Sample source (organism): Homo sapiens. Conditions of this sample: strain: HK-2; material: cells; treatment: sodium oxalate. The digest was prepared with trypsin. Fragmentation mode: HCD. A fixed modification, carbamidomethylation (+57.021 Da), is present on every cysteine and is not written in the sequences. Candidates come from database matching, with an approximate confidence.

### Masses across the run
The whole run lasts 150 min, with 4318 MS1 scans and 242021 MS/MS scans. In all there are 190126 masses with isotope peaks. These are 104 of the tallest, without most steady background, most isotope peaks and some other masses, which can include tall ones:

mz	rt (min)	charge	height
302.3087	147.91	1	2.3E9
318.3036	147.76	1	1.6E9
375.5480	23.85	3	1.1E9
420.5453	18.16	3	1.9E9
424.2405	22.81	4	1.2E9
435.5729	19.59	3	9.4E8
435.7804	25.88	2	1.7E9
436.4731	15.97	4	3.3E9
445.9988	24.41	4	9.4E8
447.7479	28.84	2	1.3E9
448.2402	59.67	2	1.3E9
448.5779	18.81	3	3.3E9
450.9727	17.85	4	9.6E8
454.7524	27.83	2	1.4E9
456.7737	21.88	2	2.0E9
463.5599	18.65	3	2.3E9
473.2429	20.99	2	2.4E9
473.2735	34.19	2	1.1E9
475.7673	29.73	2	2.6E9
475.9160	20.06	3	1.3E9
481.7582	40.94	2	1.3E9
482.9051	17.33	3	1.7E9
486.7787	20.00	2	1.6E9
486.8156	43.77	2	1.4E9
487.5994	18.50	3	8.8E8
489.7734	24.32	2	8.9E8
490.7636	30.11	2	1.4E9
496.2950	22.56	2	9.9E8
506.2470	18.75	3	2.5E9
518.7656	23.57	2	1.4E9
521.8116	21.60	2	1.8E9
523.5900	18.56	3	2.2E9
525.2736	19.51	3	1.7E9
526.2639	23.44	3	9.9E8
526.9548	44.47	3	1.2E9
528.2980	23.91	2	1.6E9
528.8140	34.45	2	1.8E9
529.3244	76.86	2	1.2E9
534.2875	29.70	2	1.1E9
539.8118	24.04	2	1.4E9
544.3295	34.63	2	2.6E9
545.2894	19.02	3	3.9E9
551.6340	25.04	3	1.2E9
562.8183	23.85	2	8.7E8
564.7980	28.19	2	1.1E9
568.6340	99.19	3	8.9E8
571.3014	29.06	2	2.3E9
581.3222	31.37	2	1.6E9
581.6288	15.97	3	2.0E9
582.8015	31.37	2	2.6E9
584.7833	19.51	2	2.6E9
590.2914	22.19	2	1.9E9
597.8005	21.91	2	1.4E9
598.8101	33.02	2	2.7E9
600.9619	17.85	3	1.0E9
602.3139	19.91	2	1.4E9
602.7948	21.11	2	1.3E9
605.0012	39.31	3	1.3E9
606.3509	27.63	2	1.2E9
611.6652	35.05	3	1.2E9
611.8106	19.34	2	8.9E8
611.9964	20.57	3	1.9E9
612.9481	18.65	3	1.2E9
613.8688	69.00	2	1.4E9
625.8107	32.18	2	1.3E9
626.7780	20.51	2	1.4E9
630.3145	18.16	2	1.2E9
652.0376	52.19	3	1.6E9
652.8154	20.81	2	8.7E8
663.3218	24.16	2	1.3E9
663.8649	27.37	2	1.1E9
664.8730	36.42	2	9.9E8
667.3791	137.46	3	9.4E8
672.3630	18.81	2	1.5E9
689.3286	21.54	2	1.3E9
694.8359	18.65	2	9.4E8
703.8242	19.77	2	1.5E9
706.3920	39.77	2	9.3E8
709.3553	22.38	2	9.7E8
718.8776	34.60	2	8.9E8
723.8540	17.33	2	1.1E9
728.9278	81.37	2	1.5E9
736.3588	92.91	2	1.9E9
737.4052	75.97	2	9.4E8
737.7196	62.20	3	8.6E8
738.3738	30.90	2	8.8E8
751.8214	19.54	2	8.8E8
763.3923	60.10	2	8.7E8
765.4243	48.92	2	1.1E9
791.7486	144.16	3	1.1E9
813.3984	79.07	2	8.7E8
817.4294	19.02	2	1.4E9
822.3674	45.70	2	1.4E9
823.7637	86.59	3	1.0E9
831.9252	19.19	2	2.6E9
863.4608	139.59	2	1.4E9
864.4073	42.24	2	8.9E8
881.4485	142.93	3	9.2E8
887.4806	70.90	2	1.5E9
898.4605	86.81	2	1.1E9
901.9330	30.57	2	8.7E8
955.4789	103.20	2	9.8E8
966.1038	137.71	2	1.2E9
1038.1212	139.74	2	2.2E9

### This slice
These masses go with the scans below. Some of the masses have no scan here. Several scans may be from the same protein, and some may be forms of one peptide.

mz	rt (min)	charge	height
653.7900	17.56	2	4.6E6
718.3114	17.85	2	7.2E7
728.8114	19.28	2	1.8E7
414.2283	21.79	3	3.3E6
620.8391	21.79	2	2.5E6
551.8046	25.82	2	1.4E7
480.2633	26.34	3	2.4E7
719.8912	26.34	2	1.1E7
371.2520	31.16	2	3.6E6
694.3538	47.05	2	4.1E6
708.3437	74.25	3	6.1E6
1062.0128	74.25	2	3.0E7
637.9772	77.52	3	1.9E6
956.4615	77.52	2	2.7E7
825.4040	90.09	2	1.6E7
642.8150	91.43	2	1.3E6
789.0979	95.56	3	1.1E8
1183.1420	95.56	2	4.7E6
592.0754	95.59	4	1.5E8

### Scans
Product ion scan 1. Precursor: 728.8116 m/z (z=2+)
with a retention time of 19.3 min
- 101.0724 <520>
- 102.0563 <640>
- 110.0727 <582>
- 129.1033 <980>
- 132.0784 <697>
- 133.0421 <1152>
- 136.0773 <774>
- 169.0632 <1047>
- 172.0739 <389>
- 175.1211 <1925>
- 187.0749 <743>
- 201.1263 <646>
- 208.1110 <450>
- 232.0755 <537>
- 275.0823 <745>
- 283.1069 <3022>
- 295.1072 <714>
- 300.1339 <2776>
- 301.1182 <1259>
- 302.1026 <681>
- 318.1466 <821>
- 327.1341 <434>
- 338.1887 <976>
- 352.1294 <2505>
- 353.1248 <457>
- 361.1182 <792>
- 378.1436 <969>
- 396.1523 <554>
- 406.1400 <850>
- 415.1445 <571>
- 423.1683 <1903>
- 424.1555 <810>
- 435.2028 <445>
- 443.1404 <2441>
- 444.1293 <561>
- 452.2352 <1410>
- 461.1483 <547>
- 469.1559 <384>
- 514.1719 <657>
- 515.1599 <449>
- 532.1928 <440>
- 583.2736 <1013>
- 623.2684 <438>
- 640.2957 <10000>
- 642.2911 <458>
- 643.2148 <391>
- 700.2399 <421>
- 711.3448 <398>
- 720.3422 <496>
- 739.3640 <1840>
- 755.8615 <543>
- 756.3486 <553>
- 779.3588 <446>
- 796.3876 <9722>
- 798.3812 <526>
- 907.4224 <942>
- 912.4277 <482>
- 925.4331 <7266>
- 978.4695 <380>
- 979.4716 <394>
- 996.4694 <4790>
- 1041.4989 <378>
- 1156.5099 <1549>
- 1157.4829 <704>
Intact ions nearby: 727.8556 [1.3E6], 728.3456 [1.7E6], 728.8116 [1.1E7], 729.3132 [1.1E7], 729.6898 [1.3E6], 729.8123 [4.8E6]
Suggested sequence: EGNCAEGVGMNYR (99%)
Protein: Prothrombin (F2, P00735, Bos taurus), a common contaminant
Assigned peaks: 102.0563 is a1 | 136.0773 is imm(Y) | 169.0632 is b2-H2O | 172.0739 is internal-GN | 175.1211 is y1 | 187.0749 is b2 | 275.0823 is internal-NC | 283.1069 is b3-H2O | 301.1182 is b3 | 338.1887 is y2 | 435.2028 is y3-NH3 | 443.1404 is b4-H2O | 452.2352 is y3 | 461.1483 is b4 | 515.1599 is b5-NH3 | 532.1928 is b5 | 583.2736 is y4 | 623.2684 is y5-NH3 | 640.2957 is y5 | 700.2399 is b7-H2O | 739.3640 is y6 | 779.3588 is y7-NH3 | 796.3876 is y7 | 907.4224 is y8-H2O | 925.4331 is y8 | 996.4694 is y9 | 1156.5099 is y10

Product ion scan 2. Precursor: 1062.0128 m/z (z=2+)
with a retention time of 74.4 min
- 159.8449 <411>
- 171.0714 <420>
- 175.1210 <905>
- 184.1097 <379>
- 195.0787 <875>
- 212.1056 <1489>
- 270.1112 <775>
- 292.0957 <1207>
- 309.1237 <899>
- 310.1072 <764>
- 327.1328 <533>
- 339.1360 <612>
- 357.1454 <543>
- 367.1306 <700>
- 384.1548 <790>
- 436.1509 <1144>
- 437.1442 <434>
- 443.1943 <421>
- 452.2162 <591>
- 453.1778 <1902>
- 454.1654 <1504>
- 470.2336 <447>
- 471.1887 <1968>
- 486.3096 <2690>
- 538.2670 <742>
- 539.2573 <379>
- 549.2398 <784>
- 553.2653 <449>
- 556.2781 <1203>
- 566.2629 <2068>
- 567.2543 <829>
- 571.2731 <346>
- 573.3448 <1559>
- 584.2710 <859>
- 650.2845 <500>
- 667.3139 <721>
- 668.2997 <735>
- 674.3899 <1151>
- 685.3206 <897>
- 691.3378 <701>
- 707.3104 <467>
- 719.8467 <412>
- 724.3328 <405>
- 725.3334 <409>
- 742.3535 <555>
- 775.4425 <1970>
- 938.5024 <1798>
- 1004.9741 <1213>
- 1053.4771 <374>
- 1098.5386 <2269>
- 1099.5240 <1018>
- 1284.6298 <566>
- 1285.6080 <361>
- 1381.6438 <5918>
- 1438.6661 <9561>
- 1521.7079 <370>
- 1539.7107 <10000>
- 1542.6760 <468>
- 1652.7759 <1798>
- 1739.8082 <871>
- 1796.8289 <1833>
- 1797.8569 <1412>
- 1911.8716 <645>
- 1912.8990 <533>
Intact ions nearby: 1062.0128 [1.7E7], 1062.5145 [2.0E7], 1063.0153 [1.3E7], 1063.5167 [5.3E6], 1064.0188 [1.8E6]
Suggested sequence: NPDGSITGPWCYTTSPTLR (99%)
Protein: Prothrombin (F2, P00735, Bos taurus), a common contaminant
Assigned peaks: 175.1210 is y1 | 184.1097 is a2 | 195.0787 is b2-NH3 | 212.1056 is b2 | 270.1112 is internal-PDG | 309.1237 is b3-H2O | 310.1072 is b3-NH3 | 327.1328 is b3 | 357.1454 is internal-PDGS | 367.1306 is b4-NH3 | 384.1548 is b4 | 443.1943 is a5 | 453.1778 is b5-H2O | 454.1654 is b5-NH3 | 471.1887 is b5 | 486.3096 is y4 | 556.2781 is a6 | 566.2629 is b6-H2O | 567.2543 is b6-NH3 | 571.2731 is internal-PDGSIT | 573.3448 is y5 | 584.2710 is b6 | 667.3139 is b7-H2O | 668.2997 is b7-NH3 | 674.3899 is y6 | 685.3206 is b7 | 691.3378 is y11^2 | 719.8467 is y12^2 | 724.3328 is b8-H2O | 742.3535 is b8 | 775.4425 is y7 | 938.5024 is y8 | 1004.9741 is y18^2 | 1053.4771 is precursor-NH3^2 | 1098.5386 is y9 | 1284.6298 is y10 | 1381.6438 is y11 | 1438.6661 is y12 | 1521.7079 is y13-H2O | 1539.7107 is y13 | 1911.8716 is y17

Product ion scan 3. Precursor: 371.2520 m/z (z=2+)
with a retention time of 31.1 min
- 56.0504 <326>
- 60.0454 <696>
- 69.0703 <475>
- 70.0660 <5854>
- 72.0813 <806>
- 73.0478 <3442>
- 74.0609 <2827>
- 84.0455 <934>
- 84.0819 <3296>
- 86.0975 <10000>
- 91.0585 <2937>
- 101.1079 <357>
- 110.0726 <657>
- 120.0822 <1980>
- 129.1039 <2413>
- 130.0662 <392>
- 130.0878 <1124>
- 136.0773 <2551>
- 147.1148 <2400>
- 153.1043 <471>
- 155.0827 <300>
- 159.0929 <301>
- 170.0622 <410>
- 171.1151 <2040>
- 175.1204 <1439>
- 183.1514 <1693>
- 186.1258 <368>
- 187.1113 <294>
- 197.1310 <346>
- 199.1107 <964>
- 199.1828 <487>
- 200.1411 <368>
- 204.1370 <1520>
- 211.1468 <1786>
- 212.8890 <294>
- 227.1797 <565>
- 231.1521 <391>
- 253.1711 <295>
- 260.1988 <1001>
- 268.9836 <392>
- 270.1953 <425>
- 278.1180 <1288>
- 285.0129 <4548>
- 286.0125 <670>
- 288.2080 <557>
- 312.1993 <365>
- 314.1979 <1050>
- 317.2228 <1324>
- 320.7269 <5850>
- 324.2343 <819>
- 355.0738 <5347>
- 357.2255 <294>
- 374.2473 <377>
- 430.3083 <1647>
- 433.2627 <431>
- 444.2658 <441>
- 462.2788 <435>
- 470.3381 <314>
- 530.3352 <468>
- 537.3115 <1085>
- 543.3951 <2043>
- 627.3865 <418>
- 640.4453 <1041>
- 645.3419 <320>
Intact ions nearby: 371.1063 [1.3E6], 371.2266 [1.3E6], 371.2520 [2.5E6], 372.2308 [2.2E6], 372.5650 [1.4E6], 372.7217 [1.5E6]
Suggested sequence: TPLLLGK (99%)
Protein: Malate dehydrogenase, mitochondrial (MDH2, P40926)
Assigned peaks: 70.0660 is imm(P) | 74.0609 is a1 | 84.0819 is imm(K-NH3) | 86.0975 is imm(L/I) | 101.1079 is imm(K) | 129.1039 is y1-H2O | 130.0878 is y1-NH3 | 147.1148 is y1 | 171.1151 is a2 | 183.1514 is internal-PL-CO | 186.1258 is y2-H2O | 187.1113 is y2-NH3 | 199.1107 is b2 | 199.1828 is internal-LL-CO | 204.1370 is y2 | 211.1468 is internal-PL | 227.1797 is internal-LL | 312.1993 is b3 | 317.2228 is y3 | 320.7269 is y6^2 | 324.2343 is internal-PLL | 430.3083 is y4 | 543.3951 is y5 | 640.4453 is y6

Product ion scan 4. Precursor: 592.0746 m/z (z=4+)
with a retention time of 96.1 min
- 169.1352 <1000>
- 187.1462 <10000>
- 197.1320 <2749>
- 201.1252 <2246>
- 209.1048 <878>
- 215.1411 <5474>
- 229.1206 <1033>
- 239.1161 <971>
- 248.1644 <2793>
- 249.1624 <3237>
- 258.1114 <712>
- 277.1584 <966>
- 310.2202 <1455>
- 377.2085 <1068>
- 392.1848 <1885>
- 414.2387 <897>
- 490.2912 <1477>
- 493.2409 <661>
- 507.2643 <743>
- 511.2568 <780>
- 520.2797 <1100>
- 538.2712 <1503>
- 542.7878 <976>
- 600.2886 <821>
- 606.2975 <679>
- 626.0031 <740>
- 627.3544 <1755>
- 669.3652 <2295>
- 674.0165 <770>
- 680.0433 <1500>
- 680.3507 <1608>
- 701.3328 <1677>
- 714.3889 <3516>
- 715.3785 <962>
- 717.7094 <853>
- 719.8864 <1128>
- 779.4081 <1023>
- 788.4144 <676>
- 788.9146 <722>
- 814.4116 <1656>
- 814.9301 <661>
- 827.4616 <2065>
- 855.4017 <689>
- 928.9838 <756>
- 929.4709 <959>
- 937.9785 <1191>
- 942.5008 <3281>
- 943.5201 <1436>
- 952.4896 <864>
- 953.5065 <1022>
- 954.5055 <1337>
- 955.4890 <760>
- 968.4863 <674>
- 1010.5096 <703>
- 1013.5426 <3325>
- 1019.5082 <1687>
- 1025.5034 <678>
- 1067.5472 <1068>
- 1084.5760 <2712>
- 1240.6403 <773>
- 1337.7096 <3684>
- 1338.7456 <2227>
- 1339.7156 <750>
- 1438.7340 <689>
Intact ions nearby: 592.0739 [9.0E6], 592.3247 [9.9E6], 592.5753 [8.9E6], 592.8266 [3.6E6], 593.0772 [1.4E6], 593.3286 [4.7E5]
Suggested sequence: LTLYDIAHTPGVAADLSHIETK (99%)
Protein: Malate dehydrogenase, mitochondrial (MDH2, P40926)
Assigned peaks: 187.1462 is a2 | 197.1320 is b2-H2O | 201.1252 is internal-LS | 209.1048 is internal-AH | 215.1411 is b2 | 229.1206 is internal-DI | 239.1161 is internal-HT | 248.1644 is y2 | 249.1624 is internal-LY-CO | 258.1114 is internal-AAD | 277.1584 is internal-LY | 310.2202 is b3-H2O | 377.2085 is y3 | 392.1848 is internal-LYD | 414.2387 is y7^2 | 490.2912 is y4 | 507.2643 is y9^2 | 511.2568 is internal-PGVAAD | 542.7878 is y10^2 | 626.0031 is b18^3 | 627.3544 is y5 | 669.3652 is y13^2 | 714.3889 is y6 | 717.7094 is y20^3 | 719.8864 is y14^2 | 779.4081 is y15-H2O^2 | 788.4144 is y15^2 | 788.9146 is y15^2 iso1 | 814.9301 is y16-H2O^2 | 827.4616 is y7 | 928.9838 is y18-H2O^2 | 929.4709 is b18-H2O^2 | 937.9785 is y18^2 | 942.5008 is y8 | 1010.5096 is y19-H2O^2 | 1013.5426 is y9 | 1019.5082 is y19^2 | 1067.5472 is y10-NH3 | 1084.5760 is y10 | 1240.6403 is y12 | 1337.7096 is y13 | 1438.7340 is y14

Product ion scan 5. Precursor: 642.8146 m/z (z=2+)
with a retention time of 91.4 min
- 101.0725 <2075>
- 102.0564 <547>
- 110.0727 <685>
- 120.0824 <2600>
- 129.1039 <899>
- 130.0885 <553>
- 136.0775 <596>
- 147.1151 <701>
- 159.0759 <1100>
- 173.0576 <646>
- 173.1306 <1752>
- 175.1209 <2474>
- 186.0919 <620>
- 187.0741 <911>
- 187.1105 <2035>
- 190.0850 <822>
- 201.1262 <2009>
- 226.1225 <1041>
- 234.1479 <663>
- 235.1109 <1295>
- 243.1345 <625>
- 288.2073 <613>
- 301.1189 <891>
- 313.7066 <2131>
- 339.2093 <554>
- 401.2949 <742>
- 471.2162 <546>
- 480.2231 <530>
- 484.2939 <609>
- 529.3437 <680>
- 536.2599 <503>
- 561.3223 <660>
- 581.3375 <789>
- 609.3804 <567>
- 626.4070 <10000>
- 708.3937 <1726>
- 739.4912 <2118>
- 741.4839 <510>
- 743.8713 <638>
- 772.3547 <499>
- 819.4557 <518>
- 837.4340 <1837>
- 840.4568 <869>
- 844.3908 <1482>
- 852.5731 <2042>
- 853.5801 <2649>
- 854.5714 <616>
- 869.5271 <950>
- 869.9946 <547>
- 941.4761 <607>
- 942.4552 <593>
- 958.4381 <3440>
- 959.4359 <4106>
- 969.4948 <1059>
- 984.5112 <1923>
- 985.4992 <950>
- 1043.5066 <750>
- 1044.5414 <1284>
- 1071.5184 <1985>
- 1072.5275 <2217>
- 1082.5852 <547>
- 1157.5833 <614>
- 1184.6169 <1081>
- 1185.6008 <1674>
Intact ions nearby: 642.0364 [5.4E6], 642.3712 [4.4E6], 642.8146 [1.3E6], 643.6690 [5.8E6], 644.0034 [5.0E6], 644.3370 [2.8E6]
Suggested sequence: DGQFEFCLLR (99%)
Protein: Gasdermin-E (GSDME, O60443)
Assigned peaks: 101.0725 is imm(Q) | 102.0564 is imm(E) | 120.0824 is imm(F) | 173.0576 is b2 | 175.1209 is y1 | 288.2073 is y2 | 301.1189 is b3 | 401.2949 is y3 | 561.3223 is y4 | 708.3937 is y5 | 837.4340 is y6 | 984.5112 is y7

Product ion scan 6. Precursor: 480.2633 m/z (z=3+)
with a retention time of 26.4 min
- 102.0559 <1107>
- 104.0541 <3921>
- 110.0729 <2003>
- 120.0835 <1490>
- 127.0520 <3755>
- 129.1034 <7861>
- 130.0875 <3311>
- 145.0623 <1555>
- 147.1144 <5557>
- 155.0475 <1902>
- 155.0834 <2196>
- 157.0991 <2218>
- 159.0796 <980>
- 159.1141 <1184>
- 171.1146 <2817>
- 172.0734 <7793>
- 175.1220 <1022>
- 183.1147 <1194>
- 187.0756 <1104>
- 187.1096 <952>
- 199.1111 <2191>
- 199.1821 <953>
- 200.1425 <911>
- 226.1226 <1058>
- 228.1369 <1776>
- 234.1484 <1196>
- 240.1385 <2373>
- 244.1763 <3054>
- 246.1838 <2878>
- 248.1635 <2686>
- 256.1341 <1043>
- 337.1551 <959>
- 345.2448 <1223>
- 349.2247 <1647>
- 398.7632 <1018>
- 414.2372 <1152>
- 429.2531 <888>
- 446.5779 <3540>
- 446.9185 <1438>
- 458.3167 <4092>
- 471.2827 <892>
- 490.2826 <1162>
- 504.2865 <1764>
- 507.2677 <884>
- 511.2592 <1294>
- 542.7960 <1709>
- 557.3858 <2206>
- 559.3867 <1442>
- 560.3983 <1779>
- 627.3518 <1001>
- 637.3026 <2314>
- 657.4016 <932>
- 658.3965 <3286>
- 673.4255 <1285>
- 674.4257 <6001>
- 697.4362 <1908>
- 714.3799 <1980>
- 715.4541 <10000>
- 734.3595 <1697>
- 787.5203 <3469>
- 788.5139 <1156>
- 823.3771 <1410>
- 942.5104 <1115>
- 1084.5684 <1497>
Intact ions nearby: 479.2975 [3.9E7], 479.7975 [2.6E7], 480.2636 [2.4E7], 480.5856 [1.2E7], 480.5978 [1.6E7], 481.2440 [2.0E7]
Compared with scan 4, this peptide measures about 926.50 Da lighter. The peaks in common include that scan's y4, y5, y6, y7^2, y8, y9^2, y10 and y10^2.
Suggested sequence: TPGVAADLSHIETK (99%)
Protein: Malate dehydrogenase, mitochondrial (MDH2, P40926)
Assigned peaks: 102.0559 is imm(E) | 110.0729 is imm(H) | 129.1034 is y1-H2O | 130.0875 is y1-NH3 | 147.1144 is y1 | 171.1146 is a2 | 199.1111 is b2 | 228.1369 is a3 | 248.1635 is y2 | 256.1341 is b3 | 414.2372 is y7^2 | 446.5779 is y13^3 | 490.2826 is y4 | 507.2677 is y9^2 | 511.2592 is internal-PGVAAD | 542.7960 is y10^2 | 627.3518 is y5 | 714.3799 is y6 | 942.5104 is y8 | 1084.5684 is y10

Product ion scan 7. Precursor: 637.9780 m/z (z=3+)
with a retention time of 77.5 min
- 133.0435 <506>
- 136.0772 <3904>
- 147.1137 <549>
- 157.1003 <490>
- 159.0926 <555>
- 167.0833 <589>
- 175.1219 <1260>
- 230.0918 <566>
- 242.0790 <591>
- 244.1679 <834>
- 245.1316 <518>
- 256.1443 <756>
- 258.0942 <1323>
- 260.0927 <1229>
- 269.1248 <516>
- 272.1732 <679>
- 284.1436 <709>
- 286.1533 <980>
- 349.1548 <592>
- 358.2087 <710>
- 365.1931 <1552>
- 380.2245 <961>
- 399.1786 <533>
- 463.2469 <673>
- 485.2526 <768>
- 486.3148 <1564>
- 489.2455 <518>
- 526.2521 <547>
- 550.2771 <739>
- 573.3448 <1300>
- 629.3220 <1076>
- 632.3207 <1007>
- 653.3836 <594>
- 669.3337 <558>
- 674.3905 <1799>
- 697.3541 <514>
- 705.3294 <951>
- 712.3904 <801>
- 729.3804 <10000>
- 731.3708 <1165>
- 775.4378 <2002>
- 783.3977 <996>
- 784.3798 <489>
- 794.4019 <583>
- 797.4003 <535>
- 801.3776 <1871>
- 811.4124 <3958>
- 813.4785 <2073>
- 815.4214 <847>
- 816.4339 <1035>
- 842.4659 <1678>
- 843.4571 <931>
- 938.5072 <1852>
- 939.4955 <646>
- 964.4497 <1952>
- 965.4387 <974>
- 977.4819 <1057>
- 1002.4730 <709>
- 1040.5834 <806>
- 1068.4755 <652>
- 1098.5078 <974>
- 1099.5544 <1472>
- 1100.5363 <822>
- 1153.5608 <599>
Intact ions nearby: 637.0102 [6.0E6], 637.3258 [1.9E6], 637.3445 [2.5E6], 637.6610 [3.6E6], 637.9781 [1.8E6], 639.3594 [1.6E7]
Relative to scan 2, the neutral mass is about 211.10 Da lighter. Recurring here: that scan's y1, y4, y5, y6, y7 and y8. Moved by the same mass: scan 2's b5 to 260.0927 (b3 here).
Suggested sequence: DGSITGPWCYTTSPTLR (90%)
Protein: Prothrombin (F2, P00735, Bos taurus), a common contaminant
Assigned peaks: 133.0435 is imm(C(cam)) | 136.0772 is imm(Y) | 159.0926 is imm(W) | 175.1219 is y1 | 242.0790 is b3-H2O | 260.0927 is b3 | 486.3148 is y4 | 573.3448 is y5 | 674.3905 is y6 | 775.4378 is y7 | 938.5072 is y8

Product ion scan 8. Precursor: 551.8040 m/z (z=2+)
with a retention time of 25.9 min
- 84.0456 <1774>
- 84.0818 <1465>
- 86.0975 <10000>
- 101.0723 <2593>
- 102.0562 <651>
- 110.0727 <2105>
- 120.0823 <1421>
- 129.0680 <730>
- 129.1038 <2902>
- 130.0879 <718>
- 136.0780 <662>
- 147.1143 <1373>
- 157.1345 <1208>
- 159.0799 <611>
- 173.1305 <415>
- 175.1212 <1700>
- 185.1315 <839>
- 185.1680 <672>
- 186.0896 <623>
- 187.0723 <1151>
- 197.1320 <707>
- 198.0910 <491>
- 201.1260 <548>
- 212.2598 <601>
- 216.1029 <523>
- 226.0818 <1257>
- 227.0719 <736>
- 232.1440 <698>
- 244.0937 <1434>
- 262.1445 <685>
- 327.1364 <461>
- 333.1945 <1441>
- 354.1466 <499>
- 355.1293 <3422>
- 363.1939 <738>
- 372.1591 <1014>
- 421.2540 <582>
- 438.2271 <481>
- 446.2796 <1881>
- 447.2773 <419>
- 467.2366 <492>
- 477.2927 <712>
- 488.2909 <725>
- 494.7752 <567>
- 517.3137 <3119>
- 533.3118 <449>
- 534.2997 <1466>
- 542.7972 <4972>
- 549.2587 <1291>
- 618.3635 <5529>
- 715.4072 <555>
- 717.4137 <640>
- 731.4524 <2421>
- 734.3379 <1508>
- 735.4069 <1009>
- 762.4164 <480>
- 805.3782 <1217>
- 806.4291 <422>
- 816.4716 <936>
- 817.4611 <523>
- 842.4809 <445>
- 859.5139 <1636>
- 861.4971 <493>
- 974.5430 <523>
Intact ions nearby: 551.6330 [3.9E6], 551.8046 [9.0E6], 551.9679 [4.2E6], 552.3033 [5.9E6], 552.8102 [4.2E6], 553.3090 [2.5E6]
Suggested sequence: QDQLTALTGR (99%)
Protein: Malate dehydrogenase, mitochondrial (MDH2, P40926)
Assigned peaks: 84.0456 is imm(Q-NH3) | 86.0975 is imm(L/I) | 101.0723 is a1 | 157.1345 is internal-AL-CO | 159.0799 is internal-TG | 175.1212 is y1 | 185.1315 is internal-AL | 216.1029 is a2 | 226.0818 is b2-H2O | 227.0719 is b2-NH3 | 232.1440 is y2 | 244.0937 is b2 | 333.1945 is y3 | 354.1466 is b3-H2O | 355.1293 is b3-NH3 | 372.1591 is b3 | 421.2540 is y8-H2O^2 | 446.2796 is y4 | 467.2366 is b4-H2O | 517.3137 is y5 | 542.7972 is precursor-H2O^2 | 618.3635 is y6 | 731.4524 is y7 | 842.4809 is y8-NH3 | 859.5139 is y8 | 974.5430 is y9

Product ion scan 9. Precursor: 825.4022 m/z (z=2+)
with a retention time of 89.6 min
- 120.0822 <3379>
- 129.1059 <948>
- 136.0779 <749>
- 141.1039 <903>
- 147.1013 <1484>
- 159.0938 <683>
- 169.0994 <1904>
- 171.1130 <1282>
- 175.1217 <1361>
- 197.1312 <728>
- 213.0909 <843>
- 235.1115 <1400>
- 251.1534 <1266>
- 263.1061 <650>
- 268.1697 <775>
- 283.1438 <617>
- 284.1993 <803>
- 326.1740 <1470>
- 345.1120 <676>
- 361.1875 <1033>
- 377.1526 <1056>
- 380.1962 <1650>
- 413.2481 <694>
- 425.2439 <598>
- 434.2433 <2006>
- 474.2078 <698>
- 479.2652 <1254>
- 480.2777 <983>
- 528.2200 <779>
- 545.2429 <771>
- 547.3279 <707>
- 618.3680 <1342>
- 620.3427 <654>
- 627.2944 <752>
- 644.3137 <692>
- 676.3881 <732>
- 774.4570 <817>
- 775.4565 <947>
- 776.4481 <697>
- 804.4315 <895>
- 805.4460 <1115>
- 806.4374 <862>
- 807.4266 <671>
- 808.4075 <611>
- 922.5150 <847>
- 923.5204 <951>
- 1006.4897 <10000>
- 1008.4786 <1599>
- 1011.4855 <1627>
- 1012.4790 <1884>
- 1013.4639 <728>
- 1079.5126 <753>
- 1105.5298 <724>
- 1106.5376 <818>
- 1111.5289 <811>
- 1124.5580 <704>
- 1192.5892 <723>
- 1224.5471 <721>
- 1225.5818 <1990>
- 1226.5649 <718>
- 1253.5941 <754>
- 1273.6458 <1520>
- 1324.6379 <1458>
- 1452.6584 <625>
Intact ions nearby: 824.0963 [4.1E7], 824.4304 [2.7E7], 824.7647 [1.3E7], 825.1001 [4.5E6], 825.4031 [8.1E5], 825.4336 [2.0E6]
Suggested sequence: DFNPAVPLAENFCR (75%)
Protein: Prothrombin (F2, P00735, Bos taurus), a common contaminant, if the peptide is right
Assigned peaks: 120.0822 is imm(F) | 175.1217 is y1 | 235.1115 is a2 | 263.1061 is b2 | 268.1697 is internal-PAV | 283.1438 is internal-NPA | 377.1526 is b3 | 474.2078 is b4 | 528.2200 is b5-NH3 | 545.2429 is b5 | 627.2944 is b6-NH3 | 644.3137 is b6 | 1006.4897 is y8 | 1273.6458 is y11

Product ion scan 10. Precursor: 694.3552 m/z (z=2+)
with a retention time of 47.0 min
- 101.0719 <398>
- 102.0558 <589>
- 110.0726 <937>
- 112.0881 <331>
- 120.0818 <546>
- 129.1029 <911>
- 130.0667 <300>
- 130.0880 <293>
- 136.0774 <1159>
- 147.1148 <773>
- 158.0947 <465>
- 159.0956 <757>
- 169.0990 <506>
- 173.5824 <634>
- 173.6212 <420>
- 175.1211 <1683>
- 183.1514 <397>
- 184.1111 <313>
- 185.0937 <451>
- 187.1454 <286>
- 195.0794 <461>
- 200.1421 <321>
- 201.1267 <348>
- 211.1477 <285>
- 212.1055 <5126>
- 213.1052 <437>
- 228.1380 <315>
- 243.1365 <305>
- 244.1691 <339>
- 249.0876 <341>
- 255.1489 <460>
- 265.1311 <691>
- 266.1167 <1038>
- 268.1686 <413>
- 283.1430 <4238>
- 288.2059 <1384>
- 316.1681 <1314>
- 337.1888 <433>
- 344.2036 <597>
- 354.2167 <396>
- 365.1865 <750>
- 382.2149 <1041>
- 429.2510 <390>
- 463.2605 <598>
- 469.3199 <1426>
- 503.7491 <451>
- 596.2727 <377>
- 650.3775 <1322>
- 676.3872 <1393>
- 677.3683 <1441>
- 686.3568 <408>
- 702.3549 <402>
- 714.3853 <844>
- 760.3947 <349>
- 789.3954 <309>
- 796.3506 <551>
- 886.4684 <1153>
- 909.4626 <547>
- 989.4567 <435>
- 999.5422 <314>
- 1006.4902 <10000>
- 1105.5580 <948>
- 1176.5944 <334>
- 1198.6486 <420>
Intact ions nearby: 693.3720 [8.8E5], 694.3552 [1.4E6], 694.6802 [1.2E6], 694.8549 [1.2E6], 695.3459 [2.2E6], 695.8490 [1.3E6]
Suggested sequence: NPAVPLAENFCR (99%)
Protein: Prothrombin (F2, P00735, Bos taurus), a common contaminant
Assigned peaks: 102.0558 is imm(E) | 112.0881 is imm(R-NH3) | 120.0818 is imm(F) | 158.0947 is y1-NH3 | 169.0990 is internal-PA | 175.1211 is y1 | 183.1514 is internal-PL-CO | 184.1111 is a2 | 195.0794 is b2-NH3 | 211.1477 is internal-PL | 212.1055 is b2 | 255.1489 is a3 | 265.1311 is b3-H2O | 266.1167 is b3-NH3 | 268.1686 is internal-PAV | 283.1430 is b3 | 354.2167 is a4 | 365.1865 is b4-NH3 | 382.2149 is b4 | 503.7491 is y8^2 | 596.2727 is y4 | 796.3506 is y6 | 989.4567 is y8-NH3 | 1006.4902 is y8 | 1105.5580 is y9 | 1176.5944 is y10

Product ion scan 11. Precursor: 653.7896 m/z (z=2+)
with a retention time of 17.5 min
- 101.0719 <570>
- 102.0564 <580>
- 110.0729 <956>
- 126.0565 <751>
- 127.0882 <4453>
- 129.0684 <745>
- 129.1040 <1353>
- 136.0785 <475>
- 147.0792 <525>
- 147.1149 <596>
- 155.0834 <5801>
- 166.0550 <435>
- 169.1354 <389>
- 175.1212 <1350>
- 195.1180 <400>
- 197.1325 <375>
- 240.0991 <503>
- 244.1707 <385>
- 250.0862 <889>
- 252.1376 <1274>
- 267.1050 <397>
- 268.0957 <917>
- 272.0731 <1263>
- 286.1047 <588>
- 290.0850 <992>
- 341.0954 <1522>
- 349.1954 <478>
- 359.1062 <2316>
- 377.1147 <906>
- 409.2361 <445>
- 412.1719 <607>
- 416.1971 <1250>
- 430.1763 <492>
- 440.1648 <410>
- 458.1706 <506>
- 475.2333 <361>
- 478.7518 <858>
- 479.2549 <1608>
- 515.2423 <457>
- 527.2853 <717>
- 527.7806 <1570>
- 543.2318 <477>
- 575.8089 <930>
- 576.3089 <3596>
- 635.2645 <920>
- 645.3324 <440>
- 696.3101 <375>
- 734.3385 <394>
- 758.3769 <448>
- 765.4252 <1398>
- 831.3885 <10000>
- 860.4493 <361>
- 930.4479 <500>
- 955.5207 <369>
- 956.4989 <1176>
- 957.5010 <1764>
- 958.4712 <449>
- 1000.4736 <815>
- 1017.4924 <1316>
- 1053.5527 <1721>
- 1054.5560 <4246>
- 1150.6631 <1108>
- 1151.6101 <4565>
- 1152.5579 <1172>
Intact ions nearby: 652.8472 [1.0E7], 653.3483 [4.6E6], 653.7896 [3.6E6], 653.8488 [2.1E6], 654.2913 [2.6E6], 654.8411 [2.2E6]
Suggested sequence: ECSVPVCGQDR (99%)
Protein: Prothrombin (F2, P00735, Bos taurus), a common contaminant
Assigned peaks: 101.0719 is imm(Q) | 102.0564 is a1 | 175.1212 is y1 | 272.0731 is b2-H2O | 290.0850 is b2 | 359.1062 is b3-H2O | 377.1147 is b3 | 416.1971 is y7^2 | 458.1706 is b4-H2O | 475.2333 is y4 | 635.2645 is y5 | 734.3385 is y6 | 831.3885 is y7 | 930.4479 is y8 | 1000.4736 is y9-NH3 | 1017.4924 is y9

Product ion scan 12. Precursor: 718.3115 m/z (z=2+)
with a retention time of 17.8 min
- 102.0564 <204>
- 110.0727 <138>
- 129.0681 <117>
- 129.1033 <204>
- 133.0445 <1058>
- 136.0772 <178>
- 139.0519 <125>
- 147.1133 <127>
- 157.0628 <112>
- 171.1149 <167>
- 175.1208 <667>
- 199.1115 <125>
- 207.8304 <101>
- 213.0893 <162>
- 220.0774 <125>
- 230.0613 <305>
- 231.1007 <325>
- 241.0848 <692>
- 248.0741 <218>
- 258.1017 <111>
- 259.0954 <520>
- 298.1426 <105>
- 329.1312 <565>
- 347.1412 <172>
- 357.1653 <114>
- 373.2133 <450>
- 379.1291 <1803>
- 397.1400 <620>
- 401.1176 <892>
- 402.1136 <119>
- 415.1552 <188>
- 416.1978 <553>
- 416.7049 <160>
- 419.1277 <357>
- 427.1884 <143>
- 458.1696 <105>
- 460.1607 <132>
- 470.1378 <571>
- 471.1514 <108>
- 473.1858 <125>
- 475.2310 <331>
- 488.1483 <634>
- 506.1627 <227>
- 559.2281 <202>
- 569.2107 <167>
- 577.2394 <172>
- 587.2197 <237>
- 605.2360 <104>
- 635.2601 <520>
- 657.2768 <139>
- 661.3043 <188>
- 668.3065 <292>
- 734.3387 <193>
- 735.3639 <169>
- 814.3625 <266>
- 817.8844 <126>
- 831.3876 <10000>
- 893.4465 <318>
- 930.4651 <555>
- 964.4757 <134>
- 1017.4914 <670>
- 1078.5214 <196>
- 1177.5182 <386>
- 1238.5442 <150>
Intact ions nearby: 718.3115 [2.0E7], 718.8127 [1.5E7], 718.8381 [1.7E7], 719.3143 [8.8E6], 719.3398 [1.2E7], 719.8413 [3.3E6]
Compared with scan 11, the neutral mass is about 129.04 Da heavier. Recurring here: that scan's y1, y4, y5, y6, y7, y7^2, y8 and y9. Shifted by that mass: scan 11's b2 to 419.1277 (b3 here), b3 to 506.1627 (b4 here).
Suggested sequence: EECSVPVCGQDR (99%)
Protein: Prothrombin (F2, P00735, Bos taurus), a common contaminant
Assigned peaks: 102.0564 is a1 | 133.0445 is imm(C(cam)) | 175.1208 is y1 | 220.0774 is internal-CS-CO | 230.0613 is internal-CS-H2O | 231.1007 is a2 | 241.0848 is b2-H2O | 248.0741 is internal-CS | 259.0954 is b2 | 329.1312 is internal-CSV-H2O | 347.1412 is internal-CSV | 357.1653 is internal-PVC | 401.1176 is b3-H2O | 416.1978 is y7^2 | 419.1277 is b3 | 475.2310 is y4 | 488.1483 is b4-H2O | 506.1627 is b4 | 577.2394 is a5 | 587.2197 is b5-H2O | 605.2360 is b5 | 635.2601 is y5 | 657.2768 is internal-PVCGQD | 734.3387 is y6 | 814.3625 is y7-NH3 | 831.3876 is y7 | 930.4651 is y8 | 1017.4914 is y9 | 1177.5182 is y10

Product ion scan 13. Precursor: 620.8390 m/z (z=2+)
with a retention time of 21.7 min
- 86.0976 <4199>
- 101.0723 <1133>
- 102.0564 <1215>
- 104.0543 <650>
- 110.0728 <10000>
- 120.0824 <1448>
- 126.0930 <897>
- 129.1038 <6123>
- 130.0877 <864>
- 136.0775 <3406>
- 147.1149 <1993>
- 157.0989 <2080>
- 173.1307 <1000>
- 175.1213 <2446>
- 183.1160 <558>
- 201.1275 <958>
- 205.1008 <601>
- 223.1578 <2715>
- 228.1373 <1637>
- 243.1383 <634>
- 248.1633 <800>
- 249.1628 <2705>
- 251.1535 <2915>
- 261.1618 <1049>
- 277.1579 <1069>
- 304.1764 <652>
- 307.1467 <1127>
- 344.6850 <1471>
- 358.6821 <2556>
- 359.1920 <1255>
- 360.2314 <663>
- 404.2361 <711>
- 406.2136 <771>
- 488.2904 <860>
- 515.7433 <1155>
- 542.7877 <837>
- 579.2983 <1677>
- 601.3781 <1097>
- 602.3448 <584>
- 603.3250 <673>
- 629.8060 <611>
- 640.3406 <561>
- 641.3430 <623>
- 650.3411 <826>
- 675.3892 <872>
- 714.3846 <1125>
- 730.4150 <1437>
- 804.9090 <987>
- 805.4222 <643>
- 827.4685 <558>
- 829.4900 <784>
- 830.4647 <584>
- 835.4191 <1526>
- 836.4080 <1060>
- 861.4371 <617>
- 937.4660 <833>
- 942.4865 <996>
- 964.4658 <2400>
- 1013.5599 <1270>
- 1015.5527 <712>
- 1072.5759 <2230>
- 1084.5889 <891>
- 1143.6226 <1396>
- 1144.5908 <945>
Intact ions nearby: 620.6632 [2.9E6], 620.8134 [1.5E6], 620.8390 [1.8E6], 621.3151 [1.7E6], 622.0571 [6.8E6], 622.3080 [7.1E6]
Compared with scan 6, this peptide measures about 198.10 Da lighter. Recurring here: that scan's y1, y2, y6, y10 and y10^2.
Suggested sequence: GVAADLSHIETK (99%)
Protein: Malate dehydrogenase, mitochondrial (MDH2, P40926)
Assigned peaks: 86.0976 is imm(L/I) | 102.0564 is imm(E) | 110.0728 is imm(H) | 129.1038 is a2 | 130.0877 is y1-NH3 | 147.1149 is y1 | 157.0989 is b2 | 228.1373 is b3 | 248.1633 is y2 | 359.1920 is y3-H2O | 542.7877 is y10^2 | 714.3846 is y6 | 827.4685 is y7 | 942.4865 is y8 | 1084.5889 is y10

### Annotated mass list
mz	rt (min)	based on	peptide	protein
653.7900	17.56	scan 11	ECSVPVCGQDR	F2 of Bos taurus, a contaminant
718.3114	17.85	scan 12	EECSVPVCGQDR	F2 of Bos taurus, a contaminant
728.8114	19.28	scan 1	EGNCAEGVGMNYR	F2 of Bos taurus, a contaminant
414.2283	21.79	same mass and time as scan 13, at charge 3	GVAADLSHIETK	MDH2
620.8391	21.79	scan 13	GVAADLSHIETK	MDH2
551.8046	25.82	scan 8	QDQLTALTGR	MDH2
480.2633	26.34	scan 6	TPGVAADLSHIETK	MDH2
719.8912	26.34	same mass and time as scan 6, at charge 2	TPGVAADLSHIETK	MDH2
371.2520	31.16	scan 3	TPLLLGK	MDH2
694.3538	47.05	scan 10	NPAVPLAENFCR	F2 of Bos taurus, a contaminant
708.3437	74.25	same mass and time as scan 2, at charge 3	NPDGSITGPWCYTTSPTLR	F2 of Bos taurus, a contaminant
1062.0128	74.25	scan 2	NPDGSITGPWCYTTSPTLR	F2 of Bos taurus, a contaminant
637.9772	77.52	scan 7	DGSITGPWCYTTSPTLR	F2 of Bos taurus, a contaminant
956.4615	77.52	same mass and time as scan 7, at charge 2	DGSITGPWCYTTSPTLR	F2 of Bos taurus, a contaminant
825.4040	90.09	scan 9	DFNPAVPLAENFCR (uncertain)	F2 of Bos taurus, a contaminant, if the peptide is right
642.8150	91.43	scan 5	DGQFEFCLLR	GSDME
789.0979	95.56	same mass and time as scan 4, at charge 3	LTLYDIAHTPGVAADLSHIETK	MDH2
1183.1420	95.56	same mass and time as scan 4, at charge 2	LTLYDIAHTPGVAADLSHIETK	MDH2
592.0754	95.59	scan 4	LTLYDIAHTPGVAADLSHIETK	MDH2

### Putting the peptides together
- Scans 1, 2, 7, 10, 11 and 12: 6 peptides of Prothrombin (F2, P00735, Bos taurus), a common contaminant. These scans cover residues 106-118, 160-178, 180-191 and 253-264 of its 625 residues. Scan 9 may belong here too.
- Scans 3, 4, 6, 8 and 13: 5 peptides of Malate dehydrogenase, mitochondrial (MDH2, P40926). These scans cover residues 53-74, 220-229 and 290-296 of its 338 residues.